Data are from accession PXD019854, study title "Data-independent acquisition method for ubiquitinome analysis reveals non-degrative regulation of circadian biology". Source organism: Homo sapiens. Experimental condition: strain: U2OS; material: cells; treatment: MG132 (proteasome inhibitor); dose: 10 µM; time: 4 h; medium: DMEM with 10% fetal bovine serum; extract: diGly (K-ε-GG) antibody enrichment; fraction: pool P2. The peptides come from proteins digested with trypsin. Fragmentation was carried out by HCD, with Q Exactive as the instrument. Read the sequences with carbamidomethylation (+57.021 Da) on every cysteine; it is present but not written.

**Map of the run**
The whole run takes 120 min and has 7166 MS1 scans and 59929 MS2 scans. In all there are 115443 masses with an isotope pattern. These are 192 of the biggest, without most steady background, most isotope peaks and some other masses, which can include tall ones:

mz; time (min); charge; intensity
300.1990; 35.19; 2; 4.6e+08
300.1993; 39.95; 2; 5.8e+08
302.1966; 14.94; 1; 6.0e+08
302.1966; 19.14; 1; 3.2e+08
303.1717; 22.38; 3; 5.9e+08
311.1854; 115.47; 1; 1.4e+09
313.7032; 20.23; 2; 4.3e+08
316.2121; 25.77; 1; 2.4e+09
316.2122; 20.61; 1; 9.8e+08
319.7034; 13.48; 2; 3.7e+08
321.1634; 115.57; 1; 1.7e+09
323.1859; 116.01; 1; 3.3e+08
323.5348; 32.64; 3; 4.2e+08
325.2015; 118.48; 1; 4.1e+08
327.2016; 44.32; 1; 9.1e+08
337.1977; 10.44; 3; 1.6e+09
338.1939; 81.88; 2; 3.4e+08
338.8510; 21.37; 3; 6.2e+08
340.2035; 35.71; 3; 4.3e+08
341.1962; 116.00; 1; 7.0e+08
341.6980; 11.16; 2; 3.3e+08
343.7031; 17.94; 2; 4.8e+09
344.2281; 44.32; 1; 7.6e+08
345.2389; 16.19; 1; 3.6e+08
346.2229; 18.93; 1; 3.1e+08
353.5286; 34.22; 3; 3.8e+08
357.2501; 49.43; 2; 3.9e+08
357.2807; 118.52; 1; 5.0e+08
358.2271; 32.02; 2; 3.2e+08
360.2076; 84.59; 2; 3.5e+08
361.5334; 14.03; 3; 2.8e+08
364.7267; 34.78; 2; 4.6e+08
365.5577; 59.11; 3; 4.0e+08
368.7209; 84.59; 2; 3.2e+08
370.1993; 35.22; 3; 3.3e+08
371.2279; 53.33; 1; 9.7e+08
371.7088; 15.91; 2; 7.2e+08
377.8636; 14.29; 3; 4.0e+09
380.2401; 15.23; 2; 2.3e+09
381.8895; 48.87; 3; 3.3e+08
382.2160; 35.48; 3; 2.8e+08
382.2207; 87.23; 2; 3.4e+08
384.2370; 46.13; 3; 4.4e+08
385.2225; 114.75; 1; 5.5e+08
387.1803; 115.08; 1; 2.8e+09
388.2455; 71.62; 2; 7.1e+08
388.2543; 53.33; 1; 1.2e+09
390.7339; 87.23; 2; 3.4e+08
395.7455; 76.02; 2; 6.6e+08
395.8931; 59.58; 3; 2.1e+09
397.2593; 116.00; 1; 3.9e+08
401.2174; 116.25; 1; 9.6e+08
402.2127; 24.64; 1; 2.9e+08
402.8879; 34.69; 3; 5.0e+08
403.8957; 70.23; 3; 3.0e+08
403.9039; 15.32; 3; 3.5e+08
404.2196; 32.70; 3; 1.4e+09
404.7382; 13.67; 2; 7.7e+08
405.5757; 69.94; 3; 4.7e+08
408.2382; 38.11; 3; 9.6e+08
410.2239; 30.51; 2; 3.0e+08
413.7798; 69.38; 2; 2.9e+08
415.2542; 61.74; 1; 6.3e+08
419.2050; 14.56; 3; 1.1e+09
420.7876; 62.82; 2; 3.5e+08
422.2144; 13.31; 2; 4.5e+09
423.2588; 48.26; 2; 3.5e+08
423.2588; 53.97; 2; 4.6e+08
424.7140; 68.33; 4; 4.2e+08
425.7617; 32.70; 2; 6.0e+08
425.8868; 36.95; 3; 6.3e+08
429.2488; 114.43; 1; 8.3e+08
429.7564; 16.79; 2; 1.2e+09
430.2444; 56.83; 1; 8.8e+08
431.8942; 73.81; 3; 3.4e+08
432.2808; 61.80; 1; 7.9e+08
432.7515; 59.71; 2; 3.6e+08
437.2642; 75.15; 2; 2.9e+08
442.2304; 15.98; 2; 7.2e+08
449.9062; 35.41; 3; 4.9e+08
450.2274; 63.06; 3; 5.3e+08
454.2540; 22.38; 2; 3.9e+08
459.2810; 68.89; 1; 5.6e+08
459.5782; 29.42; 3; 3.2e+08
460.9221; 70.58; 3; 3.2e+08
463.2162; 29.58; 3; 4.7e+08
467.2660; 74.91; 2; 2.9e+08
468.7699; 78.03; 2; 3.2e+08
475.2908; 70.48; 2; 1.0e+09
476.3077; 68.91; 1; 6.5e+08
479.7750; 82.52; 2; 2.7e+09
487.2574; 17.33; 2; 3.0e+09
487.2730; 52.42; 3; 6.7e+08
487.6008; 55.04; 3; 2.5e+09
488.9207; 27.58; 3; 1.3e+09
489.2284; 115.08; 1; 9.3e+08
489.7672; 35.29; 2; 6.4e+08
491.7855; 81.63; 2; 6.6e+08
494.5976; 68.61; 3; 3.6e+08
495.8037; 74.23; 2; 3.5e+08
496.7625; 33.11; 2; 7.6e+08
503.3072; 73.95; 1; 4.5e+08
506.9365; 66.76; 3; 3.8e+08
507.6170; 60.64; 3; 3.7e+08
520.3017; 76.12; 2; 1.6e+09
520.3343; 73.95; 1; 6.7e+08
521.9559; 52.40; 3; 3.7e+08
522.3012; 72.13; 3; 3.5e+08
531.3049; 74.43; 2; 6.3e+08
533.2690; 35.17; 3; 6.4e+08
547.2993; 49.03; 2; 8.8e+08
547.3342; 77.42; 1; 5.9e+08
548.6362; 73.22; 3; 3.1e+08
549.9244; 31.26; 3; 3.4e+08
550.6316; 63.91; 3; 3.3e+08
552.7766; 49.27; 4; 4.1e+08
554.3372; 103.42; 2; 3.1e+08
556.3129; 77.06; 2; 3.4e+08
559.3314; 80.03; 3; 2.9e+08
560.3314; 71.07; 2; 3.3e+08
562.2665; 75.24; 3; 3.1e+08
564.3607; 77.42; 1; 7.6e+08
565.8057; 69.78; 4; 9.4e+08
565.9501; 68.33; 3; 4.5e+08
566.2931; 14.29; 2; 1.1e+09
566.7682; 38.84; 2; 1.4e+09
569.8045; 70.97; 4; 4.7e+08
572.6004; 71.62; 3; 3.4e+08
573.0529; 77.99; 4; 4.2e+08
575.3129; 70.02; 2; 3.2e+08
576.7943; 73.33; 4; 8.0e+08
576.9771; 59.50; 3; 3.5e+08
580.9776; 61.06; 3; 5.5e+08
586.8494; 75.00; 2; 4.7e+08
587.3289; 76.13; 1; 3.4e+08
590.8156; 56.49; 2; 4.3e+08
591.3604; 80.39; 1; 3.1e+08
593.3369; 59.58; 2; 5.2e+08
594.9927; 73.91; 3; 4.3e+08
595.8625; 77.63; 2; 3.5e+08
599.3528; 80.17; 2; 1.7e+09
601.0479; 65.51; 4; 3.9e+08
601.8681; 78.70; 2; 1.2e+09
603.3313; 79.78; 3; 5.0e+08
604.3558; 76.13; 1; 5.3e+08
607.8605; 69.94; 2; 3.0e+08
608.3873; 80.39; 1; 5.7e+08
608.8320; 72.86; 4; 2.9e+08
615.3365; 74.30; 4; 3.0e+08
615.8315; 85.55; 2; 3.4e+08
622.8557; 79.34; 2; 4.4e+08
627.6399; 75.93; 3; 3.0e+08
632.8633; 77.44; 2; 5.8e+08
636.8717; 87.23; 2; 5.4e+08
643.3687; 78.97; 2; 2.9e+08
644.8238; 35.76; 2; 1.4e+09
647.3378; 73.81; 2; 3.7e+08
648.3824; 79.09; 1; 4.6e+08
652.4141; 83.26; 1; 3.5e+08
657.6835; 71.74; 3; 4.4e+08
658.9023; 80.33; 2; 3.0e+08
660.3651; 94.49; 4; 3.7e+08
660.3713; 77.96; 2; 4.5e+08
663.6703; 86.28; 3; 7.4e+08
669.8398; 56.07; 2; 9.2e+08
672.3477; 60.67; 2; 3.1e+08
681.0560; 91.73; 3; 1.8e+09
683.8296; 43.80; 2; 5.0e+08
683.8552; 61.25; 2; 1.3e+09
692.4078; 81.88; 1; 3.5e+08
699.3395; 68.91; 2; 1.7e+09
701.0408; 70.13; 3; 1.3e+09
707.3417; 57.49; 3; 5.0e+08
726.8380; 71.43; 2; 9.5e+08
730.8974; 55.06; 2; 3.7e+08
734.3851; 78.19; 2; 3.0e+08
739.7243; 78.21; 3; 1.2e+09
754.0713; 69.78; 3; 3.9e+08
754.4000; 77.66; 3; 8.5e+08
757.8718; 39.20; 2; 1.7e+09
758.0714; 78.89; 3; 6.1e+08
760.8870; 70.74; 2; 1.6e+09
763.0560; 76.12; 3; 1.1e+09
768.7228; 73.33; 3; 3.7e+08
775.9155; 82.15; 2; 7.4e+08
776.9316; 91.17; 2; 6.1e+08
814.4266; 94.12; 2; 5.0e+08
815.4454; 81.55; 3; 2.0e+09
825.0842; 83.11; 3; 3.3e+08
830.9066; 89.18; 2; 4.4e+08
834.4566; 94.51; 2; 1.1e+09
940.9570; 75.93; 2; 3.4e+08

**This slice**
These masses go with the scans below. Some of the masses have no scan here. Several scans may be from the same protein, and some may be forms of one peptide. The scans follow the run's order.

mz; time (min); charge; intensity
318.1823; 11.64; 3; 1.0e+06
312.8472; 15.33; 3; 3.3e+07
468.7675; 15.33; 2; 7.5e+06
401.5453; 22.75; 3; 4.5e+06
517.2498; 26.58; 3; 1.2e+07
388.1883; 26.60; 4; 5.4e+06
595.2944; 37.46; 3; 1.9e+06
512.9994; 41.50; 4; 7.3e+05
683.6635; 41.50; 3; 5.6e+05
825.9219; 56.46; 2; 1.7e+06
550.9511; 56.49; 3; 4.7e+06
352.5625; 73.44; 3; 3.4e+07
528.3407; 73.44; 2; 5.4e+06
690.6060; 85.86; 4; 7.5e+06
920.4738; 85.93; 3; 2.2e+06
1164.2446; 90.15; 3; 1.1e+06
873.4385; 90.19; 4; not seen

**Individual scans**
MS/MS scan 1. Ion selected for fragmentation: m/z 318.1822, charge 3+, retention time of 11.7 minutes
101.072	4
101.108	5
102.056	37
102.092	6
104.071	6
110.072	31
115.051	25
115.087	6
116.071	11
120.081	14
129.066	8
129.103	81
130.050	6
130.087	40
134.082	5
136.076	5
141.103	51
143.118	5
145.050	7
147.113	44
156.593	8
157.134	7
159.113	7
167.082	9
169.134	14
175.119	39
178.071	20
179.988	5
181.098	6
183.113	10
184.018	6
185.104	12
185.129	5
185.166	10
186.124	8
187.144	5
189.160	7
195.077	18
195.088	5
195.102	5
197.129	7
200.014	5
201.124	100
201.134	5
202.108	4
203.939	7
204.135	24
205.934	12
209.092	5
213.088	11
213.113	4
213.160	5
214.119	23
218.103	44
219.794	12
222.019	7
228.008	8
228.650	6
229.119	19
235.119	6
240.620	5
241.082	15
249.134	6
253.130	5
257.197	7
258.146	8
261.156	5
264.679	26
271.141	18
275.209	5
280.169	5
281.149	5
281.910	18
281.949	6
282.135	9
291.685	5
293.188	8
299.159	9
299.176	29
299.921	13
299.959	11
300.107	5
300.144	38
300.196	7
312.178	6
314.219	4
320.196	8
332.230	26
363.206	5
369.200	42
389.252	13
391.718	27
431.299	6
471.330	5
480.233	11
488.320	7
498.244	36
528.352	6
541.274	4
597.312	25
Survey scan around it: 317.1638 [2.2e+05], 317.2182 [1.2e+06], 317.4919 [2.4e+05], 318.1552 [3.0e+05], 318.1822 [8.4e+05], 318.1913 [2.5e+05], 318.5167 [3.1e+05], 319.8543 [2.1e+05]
Ion assignments:
y1 +R 175.12
y2 +H 312.18
y2(2+) 156.59
y3 +G 369.20
y3(2+) 185.10
y4 +E 498.24
y5 +V 597.31
y5(2+) 299.16
y4-H2O 480.23
y4-H2O(2+) 240.62
immonium E 102.06
immonium H 110.07
Top hit: LK(gg)VEGHR
Posterior probability: 98%
Source protein: Aminoacylase-1 (ACY1, Q03154)

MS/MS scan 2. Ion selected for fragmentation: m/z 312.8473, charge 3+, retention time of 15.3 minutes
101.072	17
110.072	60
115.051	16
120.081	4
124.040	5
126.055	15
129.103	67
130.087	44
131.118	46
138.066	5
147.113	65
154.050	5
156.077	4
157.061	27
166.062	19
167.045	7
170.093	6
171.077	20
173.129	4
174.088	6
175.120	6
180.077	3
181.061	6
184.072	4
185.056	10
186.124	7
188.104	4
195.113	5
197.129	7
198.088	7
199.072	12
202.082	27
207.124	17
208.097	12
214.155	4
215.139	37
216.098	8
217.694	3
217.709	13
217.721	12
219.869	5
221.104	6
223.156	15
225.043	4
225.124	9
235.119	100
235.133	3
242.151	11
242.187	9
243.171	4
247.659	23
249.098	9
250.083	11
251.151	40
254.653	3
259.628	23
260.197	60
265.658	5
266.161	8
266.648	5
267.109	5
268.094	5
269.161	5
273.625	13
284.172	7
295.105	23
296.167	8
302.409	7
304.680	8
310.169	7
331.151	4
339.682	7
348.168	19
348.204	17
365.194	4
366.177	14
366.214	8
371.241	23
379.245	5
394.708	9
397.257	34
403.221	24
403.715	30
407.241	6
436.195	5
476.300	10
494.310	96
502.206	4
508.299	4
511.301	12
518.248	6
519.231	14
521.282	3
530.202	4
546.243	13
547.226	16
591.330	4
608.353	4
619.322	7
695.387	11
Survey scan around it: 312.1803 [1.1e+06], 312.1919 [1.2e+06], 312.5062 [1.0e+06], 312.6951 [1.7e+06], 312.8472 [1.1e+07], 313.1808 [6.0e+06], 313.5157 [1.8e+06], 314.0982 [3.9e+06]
Ion assignments:
y1 +K 147.11
y2 +L 260.20
y3 +H 397.26
y4 +P 494.31
y4(2+) 247.66
y5 +N 608.35
y5(2+) 304.68
y6 +S 695.39
b2 +LQ 242.15
y1-H2O 129.10
y1-NH3 130.09
y2-H2O 242.19
y2-NH3 243.17
y3-H2O 379.25
y4-H2O 476.30
y5-NH3 591.33
y5-NH3(2+) 296.17
y6-NH3(2+) 339.68
y7-H2O(2+) 403.22
y7-NH3(2+) 403.72
b2-NH3 225.12
a2 214.16
int(PHL) 348.20
int(SNPH) 436.20
immonium Q 101.07
immonium H 110.07
Top hit: LQSNPHLK
Posterior probability: 99%
Source protein: Aminoacylase-1 (ACY1, Q03154)

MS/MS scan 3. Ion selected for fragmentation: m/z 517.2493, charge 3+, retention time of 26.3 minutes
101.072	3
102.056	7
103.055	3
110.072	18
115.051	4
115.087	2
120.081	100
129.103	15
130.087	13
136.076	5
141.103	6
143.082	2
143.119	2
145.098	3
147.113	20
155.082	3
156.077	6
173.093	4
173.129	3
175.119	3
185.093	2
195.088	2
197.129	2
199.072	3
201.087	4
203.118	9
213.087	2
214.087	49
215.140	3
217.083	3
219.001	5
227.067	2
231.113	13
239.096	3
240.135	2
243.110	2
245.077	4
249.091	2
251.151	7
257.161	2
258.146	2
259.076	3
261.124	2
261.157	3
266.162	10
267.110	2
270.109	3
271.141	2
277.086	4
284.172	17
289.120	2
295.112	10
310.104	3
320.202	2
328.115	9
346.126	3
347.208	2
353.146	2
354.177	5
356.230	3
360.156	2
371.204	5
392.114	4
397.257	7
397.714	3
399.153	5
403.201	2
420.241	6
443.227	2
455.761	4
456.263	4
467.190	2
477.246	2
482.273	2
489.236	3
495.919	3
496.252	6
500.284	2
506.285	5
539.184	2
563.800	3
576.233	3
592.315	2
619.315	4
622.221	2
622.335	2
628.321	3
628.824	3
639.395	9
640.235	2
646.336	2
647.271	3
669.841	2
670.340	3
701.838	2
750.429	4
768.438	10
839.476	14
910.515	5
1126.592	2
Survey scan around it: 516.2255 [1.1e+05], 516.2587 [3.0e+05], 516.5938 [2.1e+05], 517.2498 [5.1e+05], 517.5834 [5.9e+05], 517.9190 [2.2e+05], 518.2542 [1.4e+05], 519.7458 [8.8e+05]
Ion assignments:
y1 +K 147.11
y2 +H 284.17
y3 +L 397.26
y4 +K(gg) 639.40
y4(2+) 320.20
y5 +E 768.44
y6 +A 839.48
y6(2+) 420.24
y7 +A 910.52
y7(2+) 455.76
y8(2+) +T 506.29
y9 +D 1126.59
y9(2+) 563.80
y10(2+) +E 628.32
y11(2+) +M(ox) 701.84
b2 +FM(ox) 295.11
b4 +ED 539.18
b5 +T 640.24
y1-H2O 129.10
y1-NH3 130.09
y2-H2O 266.16
y5-H2O 750.43
y10-H2O(2+) 619.32
y11-CH4SO(2+) 669.84
b2-CH4SO 231.11
b3-CH4SO 360.16
b5-CH4SO 576.23
b5-H2O 622.22
b6-CH4SO 647.27
p-CH4SO(3+) 495.92
int(AA-CO) 115.09
int(AA) 143.08
int(TA-CO) 145.10
int(TA-H2O) 155.08
int(TA) 173.09
int(DT-H2O) 199.07
int(AE) 201.09
int(DT) 217.08
int(ED-H2O) 227.07
int(ED) 245.08
int(M(ox)E-CO) 249.09
int(LH) 251.15
int(M(ox)E-H2O) 259.08
int(M(ox)E) 277.09
int(EDT-H2O) 328.12
int(EDT) 346.13
int(K(gg)L) 356.23
int(M(ox)ED) 392.11
int(AEK(gg)) 443.23
int(EK(gg)LH) 622.34
immonium E 102.06
immonium H 110.07
immonium F 120.08
y7(2+) iso1 456.26
p-CH4SO(3+) iso1 496.25
y10(2+) iso1 628.82
Top hit: FM(ox)EDTAAEK(gg)LHK
Posterior probability: 99%
Source protein: Aminoacylase-1 (ACY1, Q03154)

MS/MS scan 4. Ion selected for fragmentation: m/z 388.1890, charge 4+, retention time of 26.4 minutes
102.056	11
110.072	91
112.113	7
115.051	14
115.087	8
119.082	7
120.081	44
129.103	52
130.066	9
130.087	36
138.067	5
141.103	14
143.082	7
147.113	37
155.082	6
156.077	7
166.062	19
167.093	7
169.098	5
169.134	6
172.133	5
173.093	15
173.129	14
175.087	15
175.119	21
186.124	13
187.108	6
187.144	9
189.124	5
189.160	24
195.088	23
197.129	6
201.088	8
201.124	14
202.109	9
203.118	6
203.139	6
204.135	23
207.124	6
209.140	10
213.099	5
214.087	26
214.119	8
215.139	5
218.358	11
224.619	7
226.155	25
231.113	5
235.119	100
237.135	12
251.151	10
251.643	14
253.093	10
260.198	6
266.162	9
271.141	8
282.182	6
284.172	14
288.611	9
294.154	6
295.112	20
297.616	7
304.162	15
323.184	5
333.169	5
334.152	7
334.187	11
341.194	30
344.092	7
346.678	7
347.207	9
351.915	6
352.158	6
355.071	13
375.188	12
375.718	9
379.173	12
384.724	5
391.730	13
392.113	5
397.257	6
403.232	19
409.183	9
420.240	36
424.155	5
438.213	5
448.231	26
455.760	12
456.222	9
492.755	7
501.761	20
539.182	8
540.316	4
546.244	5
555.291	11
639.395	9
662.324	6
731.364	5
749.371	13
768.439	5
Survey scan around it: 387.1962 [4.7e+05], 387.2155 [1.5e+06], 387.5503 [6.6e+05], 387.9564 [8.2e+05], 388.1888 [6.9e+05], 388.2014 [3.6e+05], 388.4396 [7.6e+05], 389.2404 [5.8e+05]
Same neutral mass as scan 3, in a different charge state and at about the same time. The peaks in common include that scan's b4, y1, y2, y3, y4, y5, y6(2+) and y7(2+).
Ion assignments:
y1 +K 147.11
y2 +H 284.17
y3 +L 397.26
y4 +K(gg) 639.40
y5 +E 768.44
y5(2+) 384.72
y6(2+) +A 420.24
y7(2+) +A 455.76
b2 +FM(ox) 295.11
b3 +E 424.16
b4 +D 539.18
y1-H2O 129.10
y1-NH3 130.09
y2-H2O 266.16
y5-H2O(2+) 375.72
b2-CH4SO 231.11
int(M(ox)ED) 392.11
immonium E 102.06
immonium H 110.07
immonium F 120.08
Top hit: FM(ox)EDTAAEK(gg)LHK
Posterior probability: 99%
Source protein: Aminoacylase-1 (ACY1, Q03154)

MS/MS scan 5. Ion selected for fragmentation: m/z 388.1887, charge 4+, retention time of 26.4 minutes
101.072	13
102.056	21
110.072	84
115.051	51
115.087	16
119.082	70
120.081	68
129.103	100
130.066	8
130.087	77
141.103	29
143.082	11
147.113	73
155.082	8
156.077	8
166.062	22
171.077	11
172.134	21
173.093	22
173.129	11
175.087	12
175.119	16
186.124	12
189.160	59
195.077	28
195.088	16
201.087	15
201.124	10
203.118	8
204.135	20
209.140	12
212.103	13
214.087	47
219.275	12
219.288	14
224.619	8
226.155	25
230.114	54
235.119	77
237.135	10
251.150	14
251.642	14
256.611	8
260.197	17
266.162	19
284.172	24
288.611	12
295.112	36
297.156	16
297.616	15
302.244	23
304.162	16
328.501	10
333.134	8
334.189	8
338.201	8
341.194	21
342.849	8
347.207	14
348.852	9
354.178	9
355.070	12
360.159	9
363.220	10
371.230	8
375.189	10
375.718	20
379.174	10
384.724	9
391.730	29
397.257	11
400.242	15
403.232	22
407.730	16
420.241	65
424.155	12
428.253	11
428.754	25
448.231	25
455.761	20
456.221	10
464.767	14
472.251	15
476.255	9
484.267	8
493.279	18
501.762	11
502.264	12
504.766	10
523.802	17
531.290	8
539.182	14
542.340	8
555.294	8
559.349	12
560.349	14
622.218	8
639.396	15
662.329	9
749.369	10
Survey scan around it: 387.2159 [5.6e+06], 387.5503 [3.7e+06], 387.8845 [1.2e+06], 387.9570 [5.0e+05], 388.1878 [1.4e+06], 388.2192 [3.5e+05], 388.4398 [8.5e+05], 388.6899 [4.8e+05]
Same neutral mass as scan 3, in a different charge state and at about the same time. Shared peaks include that scan's b2, b4, y1, y2, y3, y4, y6(2+) and y7(2+).
Ion assignments:
y1 +K 147.11
y2 +H 284.17
y3 +L 397.26
y4 +K(gg) 639.40
y5(2+) +E 384.72
y6(2+) +A 420.24
y7(2+) +A 455.76
b2 +FM(ox) 295.11
b3 +E 424.16
b4 +D 539.18
y1-H2O 129.10
y1-NH3 130.09
y2-H2O 266.16
y5-H2O(2+) 375.72
b3-CH4SO 360.16
b5-H2O 622.22
immonium E 102.06
immonium H 110.07
immonium F 120.08
Top hit: FM(ox)EDTAAEK(gg)LHK
Posterior probability: 99%
Source protein: Aminoacylase-1 (ACY1, Q03154)

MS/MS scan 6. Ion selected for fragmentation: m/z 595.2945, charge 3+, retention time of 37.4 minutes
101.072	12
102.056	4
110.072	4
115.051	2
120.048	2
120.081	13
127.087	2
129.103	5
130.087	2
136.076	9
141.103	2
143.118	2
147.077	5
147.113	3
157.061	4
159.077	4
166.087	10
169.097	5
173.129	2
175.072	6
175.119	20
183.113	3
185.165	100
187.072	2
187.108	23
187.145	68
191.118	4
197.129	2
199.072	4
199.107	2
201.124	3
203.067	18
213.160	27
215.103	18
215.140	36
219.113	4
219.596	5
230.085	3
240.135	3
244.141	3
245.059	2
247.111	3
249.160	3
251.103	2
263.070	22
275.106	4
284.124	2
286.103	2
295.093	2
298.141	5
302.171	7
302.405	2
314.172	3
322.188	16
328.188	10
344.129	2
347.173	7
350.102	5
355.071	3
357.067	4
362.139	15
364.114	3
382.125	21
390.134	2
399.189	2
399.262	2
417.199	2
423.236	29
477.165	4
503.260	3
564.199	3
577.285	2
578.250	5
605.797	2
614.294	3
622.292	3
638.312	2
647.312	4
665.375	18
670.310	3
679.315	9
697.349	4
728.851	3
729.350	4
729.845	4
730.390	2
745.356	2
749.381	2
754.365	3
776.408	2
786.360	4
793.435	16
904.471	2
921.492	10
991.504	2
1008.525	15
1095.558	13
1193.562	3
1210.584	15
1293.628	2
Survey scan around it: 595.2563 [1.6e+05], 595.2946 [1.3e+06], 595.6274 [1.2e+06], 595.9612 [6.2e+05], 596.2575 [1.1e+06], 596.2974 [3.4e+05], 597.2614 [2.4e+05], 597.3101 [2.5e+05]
Ion assignments:
y1 +R 175.12
y2 +F 322.19
y3 +T 423.24
y4 +K(gg) 665.38
y5 +Q 793.44
y6 +Q 921.49
y7 +S 1008.53
y8 +S 1095.56
y9 +D 1210.58
y9(2+) 605.80
y10(2+) +M(ox) 679.32
y11(2+) +V 728.85
y12(2+) +D 786.36
b2 +IV 213.16
b3 +D 328.19
y5-NH3 776.41
y6-NH3 904.47
y7-NH3 991.50
y9-NH3 1193.56
y10-CH4SO 1293.63
y10-CH4SO(2+) 647.31
y10-H2O(2+) 670.31
y12-CH4SO(2+) 754.37
a2 185.17
int(SS-CO) 147.08
int(SS-H2O) 157.06
int(SS) 175.07
int(VD-CO) 187.11
int(DS) 203.07
int(VD) 215.10
int(VM(ox)) 247.11
int(M(ox)D) 263.07
int(VDV) 314.17
int(M(ox)DS) 350.10
int(DVM(ox)) 362.14
int(DVM(ox)D) 477.17
immonium Q 101.07
immonium F 120.08
y11(2+) iso1 729.35
y11(2+) iso2 729.85
Top hit: IVDVM(ox)DSSQQK(gg)TFR
Posterior probability: 99%
Source protein: WD repeat and HMG-box DNA-binding protein 1 (WDHD1, O75717)

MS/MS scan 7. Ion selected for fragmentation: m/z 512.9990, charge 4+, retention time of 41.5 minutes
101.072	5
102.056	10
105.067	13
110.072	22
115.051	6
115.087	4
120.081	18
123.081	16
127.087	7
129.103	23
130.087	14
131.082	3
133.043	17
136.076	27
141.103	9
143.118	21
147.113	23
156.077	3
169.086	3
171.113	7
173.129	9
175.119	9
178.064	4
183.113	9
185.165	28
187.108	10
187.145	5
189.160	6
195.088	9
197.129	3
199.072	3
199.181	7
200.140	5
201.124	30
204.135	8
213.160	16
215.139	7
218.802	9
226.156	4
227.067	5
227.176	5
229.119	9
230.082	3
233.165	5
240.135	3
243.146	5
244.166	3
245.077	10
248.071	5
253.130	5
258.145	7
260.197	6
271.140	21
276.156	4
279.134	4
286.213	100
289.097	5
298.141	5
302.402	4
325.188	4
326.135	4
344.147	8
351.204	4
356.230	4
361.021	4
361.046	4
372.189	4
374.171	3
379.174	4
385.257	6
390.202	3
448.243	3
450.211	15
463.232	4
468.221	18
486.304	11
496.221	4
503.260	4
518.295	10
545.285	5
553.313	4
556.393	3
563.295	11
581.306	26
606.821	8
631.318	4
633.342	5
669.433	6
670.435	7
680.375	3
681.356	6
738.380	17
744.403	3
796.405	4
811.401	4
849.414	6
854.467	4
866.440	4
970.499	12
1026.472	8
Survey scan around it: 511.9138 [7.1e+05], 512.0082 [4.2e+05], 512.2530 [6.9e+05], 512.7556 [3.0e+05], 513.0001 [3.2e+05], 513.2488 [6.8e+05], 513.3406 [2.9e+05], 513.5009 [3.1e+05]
Ion assignments:
y1 +K 147.11
y2 +E 276.16
y3 +K(gg) 518.30
y4 +Y 681.36
y5 +G 738.38
y6 +Q 866.44
y7 +C 1026.47
b2 +GH 195.09
b5 +TTA 468.22
b6 +L 581.31
b7 +V 680.38
y1-H2O 129.10
y1-NH3 130.09
y2-H2O 258.15
y6-NH3 849.41
b4-H2O 379.17
b5-H2O 450.21
b6-H2O 563.30
b10-H2O(2+) 503.26
a6 553.31
int(VED-H2O) 326.14
int(VED) 344.15
int(GYK(gg)) 463.23
immonium Q 101.07
immonium E 102.06
immonium H 110.07
immonium C(cam) 133.04
immonium Y 136.08
Top hit: GHTTALVEDVCQGYK(gg)EK
Posterior probability: 99%
Source protein: E3 ubiquitin-protein ligase TRIM38 (TRIM38, O00635)

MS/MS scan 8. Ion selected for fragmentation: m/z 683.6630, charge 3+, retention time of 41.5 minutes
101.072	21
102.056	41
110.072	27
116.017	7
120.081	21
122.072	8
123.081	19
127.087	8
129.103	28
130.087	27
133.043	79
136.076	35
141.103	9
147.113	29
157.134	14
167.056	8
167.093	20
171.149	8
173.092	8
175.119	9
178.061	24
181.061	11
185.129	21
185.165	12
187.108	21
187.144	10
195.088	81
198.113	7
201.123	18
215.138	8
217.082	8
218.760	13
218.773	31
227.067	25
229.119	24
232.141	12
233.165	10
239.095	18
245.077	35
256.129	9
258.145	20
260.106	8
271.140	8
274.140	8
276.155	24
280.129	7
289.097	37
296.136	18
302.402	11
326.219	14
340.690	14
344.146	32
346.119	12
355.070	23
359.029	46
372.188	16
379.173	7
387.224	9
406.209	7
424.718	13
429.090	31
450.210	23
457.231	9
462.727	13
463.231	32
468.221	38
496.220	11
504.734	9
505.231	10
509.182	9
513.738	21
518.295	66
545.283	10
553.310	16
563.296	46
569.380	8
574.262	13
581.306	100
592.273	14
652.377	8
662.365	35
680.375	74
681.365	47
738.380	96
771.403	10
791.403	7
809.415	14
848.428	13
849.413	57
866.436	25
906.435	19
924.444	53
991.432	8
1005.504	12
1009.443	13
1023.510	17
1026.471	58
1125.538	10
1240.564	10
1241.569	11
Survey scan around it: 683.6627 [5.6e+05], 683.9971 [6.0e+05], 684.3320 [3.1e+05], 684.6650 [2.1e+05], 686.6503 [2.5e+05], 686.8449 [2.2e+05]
Same neutral mass as scan 7, in a different charge state and at about the same time. Recurring here: scan 7's b6, b7, y1, y2, y3, y5, y6 and y7.
Ion assignments:
y1 +K 147.11
y2 +E 276.16
y3 +K(gg) 518.30
y5 +GY 738.38
y6 +Q 866.44
y7 +C 1026.47
y7(2+) 513.74
y8 +V 1125.54
y9 +D 1240.56
b2 +GH 195.09
b3 +T 296.14
b5 +TA 468.22
b6 +L 581.31
b7 +V 680.38
b7(2+) 340.69
b8 +E 809.42
b9 +D 924.44
b9(2+) 462.73
b10 +V 1023.51
b11(2+) +C 592.27
y1-H2O 129.10
y1-NH3 130.09
y2-H2O 258.15
y6-H2O 848.43
y6-NH3 849.41
y6-H2O(2+) 424.72
y7-NH3 1009.44
y7-H2O(2+) 504.73
b4-H2O 379.17
b5-H2O 450.21
b6-H2O 563.30
b7-H2O 662.37
b8-H2O 791.40
b9-H2O 906.44
b10-H2O 1005.50
a2 167.09
a6 553.31
a7 652.38
int(AL-CO) 157.13
int(TA) 173.09
int(AL) 185.13
int(VE-CO) 201.12
int(ED-CO) 217.08
int(ED-H2O) 227.07
int(VE) 229.12
int(ED) 245.08
int(TTA-H2O) 256.13
int(VC) 260.11
int(TTA) 274.14
int(CQ) 289.10
int(VED) 344.15
int(CQG) 346.12
int(K(gg)E) 372.19
int(TTAL) 387.22
int(YK(gg)) 406.21
int(LVED) 457.23
int(GYK(gg)) 463.23
int(CQGY) 509.18
immonium Q 101.07
immonium E 102.06
immonium H 110.07
immonium C(cam) 133.04
immonium Y 136.08
y9 iso1 1241.57
Top hit: GHTTALVEDVCQGYK(gg)EK
Posterior probability: 99%
Source protein: E3 ubiquitin-protein ligase TRIM38 (TRIM38, O00635)

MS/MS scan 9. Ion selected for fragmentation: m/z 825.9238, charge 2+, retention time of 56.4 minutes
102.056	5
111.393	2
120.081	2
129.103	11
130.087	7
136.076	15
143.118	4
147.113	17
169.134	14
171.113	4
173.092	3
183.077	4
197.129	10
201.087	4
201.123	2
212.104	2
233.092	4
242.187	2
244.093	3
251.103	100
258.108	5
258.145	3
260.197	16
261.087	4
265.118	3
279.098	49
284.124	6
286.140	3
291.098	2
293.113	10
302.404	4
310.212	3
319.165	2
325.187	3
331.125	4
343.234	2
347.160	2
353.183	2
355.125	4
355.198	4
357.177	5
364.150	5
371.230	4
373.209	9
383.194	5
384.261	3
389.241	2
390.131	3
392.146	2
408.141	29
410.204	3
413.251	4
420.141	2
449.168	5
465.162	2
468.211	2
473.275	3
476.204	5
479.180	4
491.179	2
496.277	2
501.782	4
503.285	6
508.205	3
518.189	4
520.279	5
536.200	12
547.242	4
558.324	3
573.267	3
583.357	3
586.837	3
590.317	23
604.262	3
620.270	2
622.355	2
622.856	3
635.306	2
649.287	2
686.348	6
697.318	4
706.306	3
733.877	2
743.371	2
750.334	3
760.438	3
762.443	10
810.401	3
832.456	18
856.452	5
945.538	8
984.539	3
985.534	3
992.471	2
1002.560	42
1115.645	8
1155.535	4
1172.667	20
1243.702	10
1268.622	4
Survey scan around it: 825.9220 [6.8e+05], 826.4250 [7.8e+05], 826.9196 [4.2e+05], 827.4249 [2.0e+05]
Ion assignments:
y1 +K 147.11
y2 +L 260.20
y3 +E 389.24
y4 +N 503.29
y5 +S 590.32
y6 +K(gg) 832.46
y7 +L 945.54
y7(2+) 473.28
y8 +G 1002.56
y8(2+) 501.78
y9 +L 1115.65
y9(2+) 558.32
y10 +G 1172.67
y10(2+) 586.84
y11 +A 1243.70
y11(2+) 622.36
b2 +DY 279.10
b3 +E 408.14
b4 +A 479.18
b5 +G 536.20
b6 +L 649.29
b7 +G 706.31
y1-H2O 129.10
y1-NH3 130.09
y2-H2O 242.19
y3-H2O 371.23
y8-NH3 985.53
b2-H2O 261.09
b3-H2O 390.13
b5-H2O 518.19
a2 251.10
a5 508.21
int(GL-CO) 143.12
int(GL) 171.11
int(EA-CO) 173.09
int(EA-H2O) 183.08
int(EA) 201.09
int(NE) 244.09
int(EAG) 258.11
int(YE-CO) 265.12
int(YE) 293.11
int(SNE) 331.13
int(NEL) 357.18
int(YEA) 364.15
int(GLK(gg)) 413.25
int(K(gg)SNE) 573.27
immonium E 102.06
immonium Y 136.08
y11(2+) iso1 622.86
Top hit: DYEAGLGLK(gg)SNELK
Posterior probability: 99%
Source protein: E3 ubiquitin-protein ligase TRIM38 (TRIM38, O00635)

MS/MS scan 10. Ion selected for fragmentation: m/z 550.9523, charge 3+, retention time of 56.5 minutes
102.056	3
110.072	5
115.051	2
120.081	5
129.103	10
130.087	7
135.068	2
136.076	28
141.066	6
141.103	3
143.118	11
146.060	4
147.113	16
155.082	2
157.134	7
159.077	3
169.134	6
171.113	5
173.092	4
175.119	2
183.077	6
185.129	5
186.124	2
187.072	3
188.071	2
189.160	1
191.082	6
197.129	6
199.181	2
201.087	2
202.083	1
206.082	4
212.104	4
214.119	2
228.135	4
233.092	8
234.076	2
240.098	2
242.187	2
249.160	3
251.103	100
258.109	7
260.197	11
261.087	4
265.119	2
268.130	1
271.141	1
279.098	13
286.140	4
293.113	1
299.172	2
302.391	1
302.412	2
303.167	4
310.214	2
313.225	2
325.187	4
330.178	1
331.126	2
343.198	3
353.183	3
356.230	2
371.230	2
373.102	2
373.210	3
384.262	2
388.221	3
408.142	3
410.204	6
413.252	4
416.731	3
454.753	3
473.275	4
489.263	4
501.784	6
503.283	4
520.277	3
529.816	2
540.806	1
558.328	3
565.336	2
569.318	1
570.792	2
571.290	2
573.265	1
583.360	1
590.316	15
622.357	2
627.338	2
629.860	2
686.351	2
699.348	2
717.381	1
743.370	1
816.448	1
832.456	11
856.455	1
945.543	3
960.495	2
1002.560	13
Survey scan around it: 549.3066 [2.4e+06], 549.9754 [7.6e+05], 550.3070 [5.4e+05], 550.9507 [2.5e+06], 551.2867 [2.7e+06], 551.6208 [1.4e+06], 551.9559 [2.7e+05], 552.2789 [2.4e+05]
Same neutral mass as scan 9, in a different charge state and at about the same time. Recurring here: that scan's y5, y6, y7, y7(2+), y8, y8(2+), y9(2+) and y11(2+).
Ion assignments:
y1 +K 147.11
y2 +L 260.20
y4 +NE 503.28
y5 +S 590.32
y6 +K(gg) 832.46
y6(2+) 416.73
y7 +L 945.54
y7(2+) 473.28
y8 +G 1002.56
y8(2+) 501.78
y9(2+) +L 558.33
y11(2+) +AG 622.36
b2 +DY 279.10
b3 +E 408.14
y1-H2O 129.10
y1-NH3 130.09
y2-H2O 242.19
y3-H2O 371.23
b2-H2O 261.09
a2 251.10
int(GL-CO) 143.12
int(GL) 171.11
int(EA-CO) 173.09
int(EA-H2O) 183.08
int(EA) 201.09
int(SN) 202.08
int(GLG) 228.14
int(EAG-H2O) 240.10
int(EAG) 258.11
int(YE-CO) 265.12
int(YE) 293.11
int(AGLG) 299.17
int(K(gg)S) 330.18
int(SNE) 331.13
int(LK(gg)) 356.23
int(GLK(gg)) 413.25
int(K(gg)SNE) 573.27
immonium E 102.06
immonium Y 136.08
Top hit: DYEAGLGLK(gg)SNELK
Posterior probability: 99%
Source protein: E3 ubiquitin-protein ligase TRIM38 (TRIM38, O00635)

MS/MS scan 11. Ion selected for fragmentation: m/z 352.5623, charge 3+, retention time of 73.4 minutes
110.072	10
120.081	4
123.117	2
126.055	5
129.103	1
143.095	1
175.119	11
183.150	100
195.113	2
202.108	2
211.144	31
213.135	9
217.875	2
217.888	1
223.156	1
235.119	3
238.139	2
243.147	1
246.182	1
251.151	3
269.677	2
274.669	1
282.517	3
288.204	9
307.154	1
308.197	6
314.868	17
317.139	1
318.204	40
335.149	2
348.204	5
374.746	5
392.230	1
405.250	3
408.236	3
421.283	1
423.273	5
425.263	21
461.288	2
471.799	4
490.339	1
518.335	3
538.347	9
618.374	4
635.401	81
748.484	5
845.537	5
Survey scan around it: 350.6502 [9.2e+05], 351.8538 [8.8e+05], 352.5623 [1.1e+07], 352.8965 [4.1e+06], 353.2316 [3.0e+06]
Ion assignments:
y1 +R 175.12
y2 +I 288.20
y3 +H 425.26
y3(2+) 213.14
y4 +L 538.35
y4(2+) 269.68
y5 +P 635.40
y5(2+) 318.20
y6 +L 748.48
y6(2+) 374.75
y7 +P 845.54
y7(2+) 423.27
y7(3+) 282.52
y8(2+) +P 471.80
y8(3+) 314.87
b2 +LP 211.14
b3 +P 308.20
b4 +L 421.28
b5 +P 518.34
y3-NH3 408.24
y5-NH3 618.37
a2 183.15
a5 490.34
int(PP) 195.11
int(LH-CO) 223.16
int(LH) 251.15
int(PLH) 348.20
int(PPLP) 405.25
int(LPLH) 461.29
immonium H 110.07
Top hit: LPPLPLHIR
Posterior probability: 99%
Source protein: Phosphatase and actin regulator 4 (PHACTR4, Q8IZ21)

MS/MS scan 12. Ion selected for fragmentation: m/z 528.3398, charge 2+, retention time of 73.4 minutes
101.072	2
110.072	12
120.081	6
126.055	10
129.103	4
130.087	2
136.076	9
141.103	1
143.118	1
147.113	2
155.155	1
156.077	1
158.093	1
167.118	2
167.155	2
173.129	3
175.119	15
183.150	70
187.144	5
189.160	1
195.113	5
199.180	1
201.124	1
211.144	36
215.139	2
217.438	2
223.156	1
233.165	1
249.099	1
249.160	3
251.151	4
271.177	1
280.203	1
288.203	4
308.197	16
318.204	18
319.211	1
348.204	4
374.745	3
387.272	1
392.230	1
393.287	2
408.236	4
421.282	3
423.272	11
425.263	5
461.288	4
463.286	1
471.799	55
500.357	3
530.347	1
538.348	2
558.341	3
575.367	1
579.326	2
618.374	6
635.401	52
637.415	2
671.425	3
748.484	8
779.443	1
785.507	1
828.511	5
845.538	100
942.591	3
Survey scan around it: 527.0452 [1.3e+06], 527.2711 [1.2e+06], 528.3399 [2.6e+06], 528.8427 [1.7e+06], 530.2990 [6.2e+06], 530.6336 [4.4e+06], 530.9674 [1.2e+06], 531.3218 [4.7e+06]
Same neutral mass as scan 11, in a different charge state and at about the same time. Recurring here: that scan's y4, y5, y5(2+), y6, y6(2+), y7, y7(2+) and y8(2+).
Ion assignments:
y1 +R 175.12
y2 +I 288.20
y3 +H 425.26
y4 +L 538.35
y5 +P 635.40
y5(2+) 318.20
y6 +L 748.48
y6(2+) 374.75
y7 +P 845.54
y7(2+) 423.27
y8 +P 942.59
y8(2+) 471.80
b2 +LP 211.14
b3 +P 308.20
b4 +L 421.28
y1-NH3 158.09
y2-NH3 271.18
y3-NH3 408.24
y5-NH3 618.37
y7-NH3 828.51
y8-NH3(2+) 463.29
a2 183.15
a3 280.20
a4 393.29
int(PP-CO) 167.12
int(PP) 195.11
int(LH-CO) 223.16
int(LH) 251.15
int(PLH) 348.20
int(LPLH) 461.29
int(PLPLH) 558.34
int(PLPLHI) 671.43
immonium H 110.07
Top hit: LPPLPLHIR
Posterior probability: 99%
Source protein: Phosphatase and actin regulator 4 (PHACTR4, Q8IZ21)

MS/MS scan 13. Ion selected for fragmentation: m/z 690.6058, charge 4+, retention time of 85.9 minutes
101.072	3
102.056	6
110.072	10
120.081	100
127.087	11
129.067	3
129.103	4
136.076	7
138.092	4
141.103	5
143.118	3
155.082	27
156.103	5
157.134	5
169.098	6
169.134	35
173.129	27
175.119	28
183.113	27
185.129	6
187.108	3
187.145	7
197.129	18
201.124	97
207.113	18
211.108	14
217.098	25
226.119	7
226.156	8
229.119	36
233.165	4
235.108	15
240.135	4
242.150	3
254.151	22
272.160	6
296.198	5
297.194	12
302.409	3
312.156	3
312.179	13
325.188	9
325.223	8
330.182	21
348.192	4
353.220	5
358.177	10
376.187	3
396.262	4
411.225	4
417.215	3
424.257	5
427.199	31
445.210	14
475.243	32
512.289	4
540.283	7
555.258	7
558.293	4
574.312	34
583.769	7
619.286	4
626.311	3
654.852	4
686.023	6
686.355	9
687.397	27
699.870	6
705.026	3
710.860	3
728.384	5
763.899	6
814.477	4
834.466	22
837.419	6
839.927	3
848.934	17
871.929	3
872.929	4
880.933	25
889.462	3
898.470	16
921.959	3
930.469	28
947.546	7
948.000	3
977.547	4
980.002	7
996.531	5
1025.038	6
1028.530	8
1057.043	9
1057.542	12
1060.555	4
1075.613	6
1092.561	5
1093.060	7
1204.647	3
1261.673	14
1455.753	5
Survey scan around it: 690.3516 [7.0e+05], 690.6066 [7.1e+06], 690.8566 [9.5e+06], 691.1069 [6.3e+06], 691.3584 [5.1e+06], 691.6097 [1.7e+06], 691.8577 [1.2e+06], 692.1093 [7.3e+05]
Ion assignments:
y1 +R 175.12
y2 +H 312.18
y3 +Y 475.24
y4 +V 574.31
y5 +I 687.40
y6 +F 834.47
y7 +L 947.55
y8 +Q 1075.61
y9 +E 1204.65
y10 +G 1261.67
y11(2+) +H 699.87
y12 +G 1455.75
y12(2+) 728.38
y13(2+) +A 763.90
y14(2+) +M(ox) 837.42
y15(2+) +S 880.93
y16(2+) +V 930.47
y17(2+) +V 980.00
y18(2+) +P 1028.53
y18(3+) 686.02
y19(2+) +G 1057.04
y19(3+) 705.03
y20(2+) +A 1092.56
b2 +EV 229.12
b3 +F 376.19
y15-CH4SO(2+) 848.93
y15-H2O(2+) 871.93
y16-CH4SO(2+) 898.47
y16-NH3(2+) 921.96
y17-CH4SO(2+) 948.00
y18-CH4SO(2+) 996.53
y19-CH4SO(2+) 1025.04
y20-CH4SO(2+) 1060.56
b2-H2O 211.11
b3-H2O 358.18
b4-H2O 445.21
b5-H2O 558.29
a1 102.06
a2 201.12
a3 348.19
p-NH3(4+) 686.36
int(GP-CO) 127.09
int(AG) 129.07
int(GP) 155.08
int(LA-CO) 157.13
int(VS-H2O) 169.10
int(PV-CO) 169.13
int(LA) 185.13
int(VS) 187.11
int(PV) 197.13
int(FS-CO) 207.11
int(FS-H2O) 217.10
int(AGP) 226.12
int(FS) 235.11
int(QL) 242.15
int(GPV) 254.15
int(SLA) 272.16
int(PVV) 296.20
int(AGPV) 325.19
int(GPVV) 353.22
immonium Q 101.07
immonium H 110.07
immonium F 120.08
immonium Y 136.08
y19(2+) iso1 1057.54
y20(2+) iso1 1093.06
Top hit: EVFSLAGPVVSM(ox)AGHGEQLFIVYHR
Posterior probability: 99%
Source protein: WD repeat and HMG-box DNA-binding protein 1 (WDHD1, O75717)

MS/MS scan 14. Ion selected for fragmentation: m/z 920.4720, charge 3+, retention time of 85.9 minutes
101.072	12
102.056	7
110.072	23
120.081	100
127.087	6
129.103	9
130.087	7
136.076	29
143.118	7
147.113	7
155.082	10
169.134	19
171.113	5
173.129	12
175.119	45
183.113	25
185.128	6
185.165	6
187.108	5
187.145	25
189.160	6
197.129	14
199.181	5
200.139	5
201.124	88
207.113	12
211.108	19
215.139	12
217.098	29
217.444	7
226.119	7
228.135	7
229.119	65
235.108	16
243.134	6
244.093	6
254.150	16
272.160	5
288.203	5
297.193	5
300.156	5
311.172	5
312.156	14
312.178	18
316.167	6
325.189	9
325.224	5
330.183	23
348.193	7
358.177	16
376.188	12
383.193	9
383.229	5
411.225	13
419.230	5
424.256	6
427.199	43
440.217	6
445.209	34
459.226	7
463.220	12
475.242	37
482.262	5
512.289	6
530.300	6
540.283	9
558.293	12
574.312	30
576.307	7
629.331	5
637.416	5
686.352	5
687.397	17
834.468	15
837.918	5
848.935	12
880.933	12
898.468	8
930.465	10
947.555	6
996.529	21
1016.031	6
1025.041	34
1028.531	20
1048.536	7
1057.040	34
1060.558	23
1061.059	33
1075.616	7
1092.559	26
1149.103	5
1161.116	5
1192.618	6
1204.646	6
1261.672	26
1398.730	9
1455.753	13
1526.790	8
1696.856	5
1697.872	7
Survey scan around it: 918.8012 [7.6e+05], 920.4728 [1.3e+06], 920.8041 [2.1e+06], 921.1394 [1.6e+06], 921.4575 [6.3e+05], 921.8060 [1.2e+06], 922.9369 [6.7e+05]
The same neutral mass as scan 13, in a different charge state and at about the same time. Recurring here: scan 13's y9, y10, y12, y15(2+), y16(2+), y18(2+), y19(2+) and y20(2+).
Ion assignments:
y1 +R 175.12
y2 +H 312.18
y3 +Y 475.24
y4 +V 574.31
y5 +I 687.40
y6 +F 834.47
y7 +L 947.56
y8 +Q 1075.62
y9 +E 1204.65
y10 +G 1261.67
y11 +H 1398.73
y12 +G 1455.75
y13 +A 1526.79
y15(2+) +SM(ox) 880.93
y16(2+) +V 930.47
y18(2+) +PV 1028.53
y19(2+) +G 1057.04
y20(2+) +A 1092.56
y21(2+) +L 1149.10
y22(2+) +S 1192.62
b2 +EV 229.12
b3 +F 376.19
b4 +S 463.22
b5 +L 576.31
y15-CH4SO 1696.86
y15-CH4SO(2+) 848.94
y16-CH4SO(2+) 898.47
y18-CH4SO(2+) 996.53
y19-CH4SO(2+) 1025.04
y19-NH3(2+) 1048.54
y20-CH4SO(2+) 1060.56
b2-H2O 211.11
b3-H2O 358.18
b4-H2O 445.21
b5-H2O 558.29
b6-H2O 629.33
b7-H2O 686.35
a1 102.06
a2 201.12
a3 348.19
int(GP-CO) 127.09
int(GP) 155.08
int(PV-CO) 169.13
int(LA) 185.13
int(VS) 187.11
int(PV) 197.13
int(FS-CO) 207.11
int(FS-H2O) 217.10
int(AGP) 226.12
int(FS) 235.11
int(GPV) 254.15
int(SLA) 272.16
int(AGPV) 325.19
int(PVVS) 383.23
int(FSLA) 419.23
immonium Q 101.07
immonium H 110.07
immonium F 120.08
immonium Y 136.08
y20-CH4SO(2+) iso1 1061.06
y15-CH4SO iso1 1697.87
Top hit: EVFSLAGPVVSM(ox)AGHGEQLFIVYHR
Posterior probability: 99%
Source protein: WD repeat and HMG-box DNA-binding protein 1 (WDHD1, O75717)

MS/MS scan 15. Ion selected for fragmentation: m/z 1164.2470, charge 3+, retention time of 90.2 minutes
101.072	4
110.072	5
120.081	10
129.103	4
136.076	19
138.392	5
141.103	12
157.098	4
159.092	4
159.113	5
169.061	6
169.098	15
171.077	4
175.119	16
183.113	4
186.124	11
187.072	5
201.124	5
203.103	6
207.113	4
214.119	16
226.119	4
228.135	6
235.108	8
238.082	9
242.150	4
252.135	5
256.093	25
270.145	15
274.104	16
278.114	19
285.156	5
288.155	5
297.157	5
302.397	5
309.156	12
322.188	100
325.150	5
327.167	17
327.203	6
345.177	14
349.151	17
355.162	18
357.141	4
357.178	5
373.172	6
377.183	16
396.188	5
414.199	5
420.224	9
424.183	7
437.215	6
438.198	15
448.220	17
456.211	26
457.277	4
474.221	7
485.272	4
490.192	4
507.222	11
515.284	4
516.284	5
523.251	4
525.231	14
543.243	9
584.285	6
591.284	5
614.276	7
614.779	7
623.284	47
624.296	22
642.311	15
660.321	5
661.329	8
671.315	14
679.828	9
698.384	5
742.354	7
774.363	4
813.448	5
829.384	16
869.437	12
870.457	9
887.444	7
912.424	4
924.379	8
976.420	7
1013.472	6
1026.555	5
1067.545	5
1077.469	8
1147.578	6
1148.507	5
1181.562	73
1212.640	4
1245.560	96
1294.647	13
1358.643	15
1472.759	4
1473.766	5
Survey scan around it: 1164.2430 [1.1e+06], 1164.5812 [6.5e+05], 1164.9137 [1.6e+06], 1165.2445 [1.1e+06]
Ion assignments:
y1 +R 175.12
y2 +F 322.19
y3 +D 437.22
y4 +F 584.29
y5 +S 671.32
y6 +A 742.35
y7 +S 829.38
y8 +M(ox) 976.42
y9 +T 1077.47
y10 +A 1148.51
y11 +P 1245.56
y11(2+) 623.28
y12 +I 1358.64
y12(2+) 679.83
b2 +EG 187.07
b3 +S 274.10
b4 +V 373.17
b5 +T 474.22
b7 +SV 660.32
b8 +N 774.36
b9 +L 887.44
b13 1472.76
y8-CH4SO 912.42
y9-CH4SO 1013.47
y11-CH4SO 1181.56
y11-CH4SO(2+) 591.28
y11-H2O(2+) 614.28
y12-CH4SO 1294.65
b2-H2O 169.06
b3-H2O 256.09
b4-H2O 355.16
b5-H2O 456.21
b6-H2O 543.24
b7-H2O 642.31
b9-H2O 869.44
a4 345.18
int(GV-CO) 129.10
int(PA-CO) 141.10
int(GV) 157.10
int(PA) 169.10
int(VT-H2O) 183.11
int(VN-CO) 186.12
int(VT) 201.12
int(AY-CO) 207.11
int(VN) 214.12
int(NL) 228.14
int(AY) 235.11
int(PAT-H2O) 252.14
int(PAT) 270.15
int(YN) 278.11
int(GGVA) 285.16
int(SVT) 288.16
int(VNL) 327.20
int(AYN) 349.15
int(LEGG) 357.18
int(YNV) 377.18
int(VAYN) 448.22
int(LTK(gg)) 457.28
int(K(gg)LE) 485.27
immonium F 120.08
immonium Y 136.08
y11-H2O(2+) iso1 614.78
b13 iso1 1473.77
Top hit: EGSVTSVNLTK(gg)LEGGVAYNVIPATM(ox)SASFDFR
Posterior probability: 99%
Source protein: Aminoacylase-1 (ACY1, Q03154)

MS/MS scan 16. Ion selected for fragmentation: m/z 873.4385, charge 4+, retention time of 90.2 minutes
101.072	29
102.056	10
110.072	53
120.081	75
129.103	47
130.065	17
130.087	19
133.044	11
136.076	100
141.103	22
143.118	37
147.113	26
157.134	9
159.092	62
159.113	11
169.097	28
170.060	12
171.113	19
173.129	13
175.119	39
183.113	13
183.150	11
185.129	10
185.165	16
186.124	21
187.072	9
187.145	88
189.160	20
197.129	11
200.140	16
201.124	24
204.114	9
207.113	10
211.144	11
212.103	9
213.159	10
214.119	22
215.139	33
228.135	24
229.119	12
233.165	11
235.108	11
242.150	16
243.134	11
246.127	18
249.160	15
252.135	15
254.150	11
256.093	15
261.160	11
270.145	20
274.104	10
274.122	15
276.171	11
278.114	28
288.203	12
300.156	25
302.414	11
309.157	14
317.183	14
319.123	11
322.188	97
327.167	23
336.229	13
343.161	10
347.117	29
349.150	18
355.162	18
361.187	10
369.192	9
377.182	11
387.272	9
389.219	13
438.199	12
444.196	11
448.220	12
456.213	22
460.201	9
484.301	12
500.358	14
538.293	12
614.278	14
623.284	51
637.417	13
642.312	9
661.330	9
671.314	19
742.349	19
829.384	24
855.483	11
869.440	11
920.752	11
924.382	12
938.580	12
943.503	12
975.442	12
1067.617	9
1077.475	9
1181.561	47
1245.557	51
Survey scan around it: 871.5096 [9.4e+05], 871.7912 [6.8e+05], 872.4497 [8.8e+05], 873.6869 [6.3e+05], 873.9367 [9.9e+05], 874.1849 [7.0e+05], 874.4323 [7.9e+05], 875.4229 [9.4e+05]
The same neutral mass as scan 15, in a different charge state and at about the same time. Recurring here: scan 15's y1, y2, y5, y6, y7, y9, y11 and y11(2+).
Ion assignments:
y1 +R 175.12
y2 +F 322.19
y5 +SFD 671.31
y6 +A 742.35
y7 +S 829.38
y9 +TM(ox) 1077.48
y11 +PA 1245.56
y11(2+) 623.28
b2 +EG 187.07
b3 +S 274.10
y11-CH4SO 1181.56
y11-H2O(2+) 614.28
b3-H2O 256.09
b4-H2O 355.16
b5-H2O 456.21
b7-H2O 642.31
b9-H2O 869.44
a1 102.06
int(GGV) 214.12
int(GVA) 228.14
int(PAT-H2O) 252.14
int(PAT) 270.15
int(LEG) 300.16
int(EGGV) 343.16
int(AYN) 349.15
int(YNV) 377.18
int(VAYN) 448.22
immonium F 120.08
immonium Y 136.08
Top hit: EGSVTSVNLTK(gg)LEGGVAYNVIPATM(ox)SASFDFR
Posterior probability: 90%
Source protein: Aminoacylase-1 (ACY1, Q03154)

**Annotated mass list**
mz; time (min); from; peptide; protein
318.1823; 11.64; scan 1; LK(gg)VEGHR; ACY1
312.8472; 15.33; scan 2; LQSNPHLK; ACY1
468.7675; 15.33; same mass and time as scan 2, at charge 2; LQSNPHLK; ACY1
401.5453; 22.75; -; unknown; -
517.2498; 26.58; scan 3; FM(ox)EDTAAEK(gg)LHK; ACY1
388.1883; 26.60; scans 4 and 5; FM(ox)EDTAAEK(gg)LHK; ACY1
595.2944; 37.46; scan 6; IVDVM(ox)DSSQQK(gg)TFR; WDHD1
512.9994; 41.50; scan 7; GHTTALVEDVCQGYK(gg)EK; TRIM38
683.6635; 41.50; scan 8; GHTTALVEDVCQGYK(gg)EK; TRIM38
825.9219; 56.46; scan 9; DYEAGLGLK(gg)SNELK; TRIM38
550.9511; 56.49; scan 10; DYEAGLGLK(gg)SNELK; TRIM38
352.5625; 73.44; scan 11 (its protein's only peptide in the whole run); LPPLPLHIR; PHACTR4 (rests on one peptide)
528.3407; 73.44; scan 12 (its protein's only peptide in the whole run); LPPLPLHIR; PHACTR4 (rests on one peptide)
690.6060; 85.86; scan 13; EVFSLAGPVVSM(ox)AGHGEQLFIVYHR; WDHD1
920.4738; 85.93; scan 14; EVFSLAGPVVSM(ox)AGHGEQLFIVYHR; WDHD1
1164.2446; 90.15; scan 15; EGSVTSVNLTK(gg)LEGGVAYNVIPATM(ox)SASFDFR; ACY1
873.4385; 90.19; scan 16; EGSVTSVNLTK(gg)LEGGVAYNVIPATM(ox)SASFDFR; ACY1

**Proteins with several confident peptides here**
- Scans 1, 2, 3, 4, 5, 15 and 16: 4 peptides of Aminoacylase-1 (ACY1, Q03154). These scans cover residues 128-134, 210-221 and 237-276 of its 408 residues.
- Scans 6, 13 and 14: 2 peptides of WD repeat and HMG-box DNA-binding protein 1 (WDHD1, O75717). These scans cover residues 120-133 and 565-589 of its 1129 residues.
- Scans 7, 8, 9 and 10: 2 peptides of E3 ubiquitin-protein ligase TRIM38 (TRIM38, O00635). These scans cover residues 123-139 and 214-227 of its 465 residues.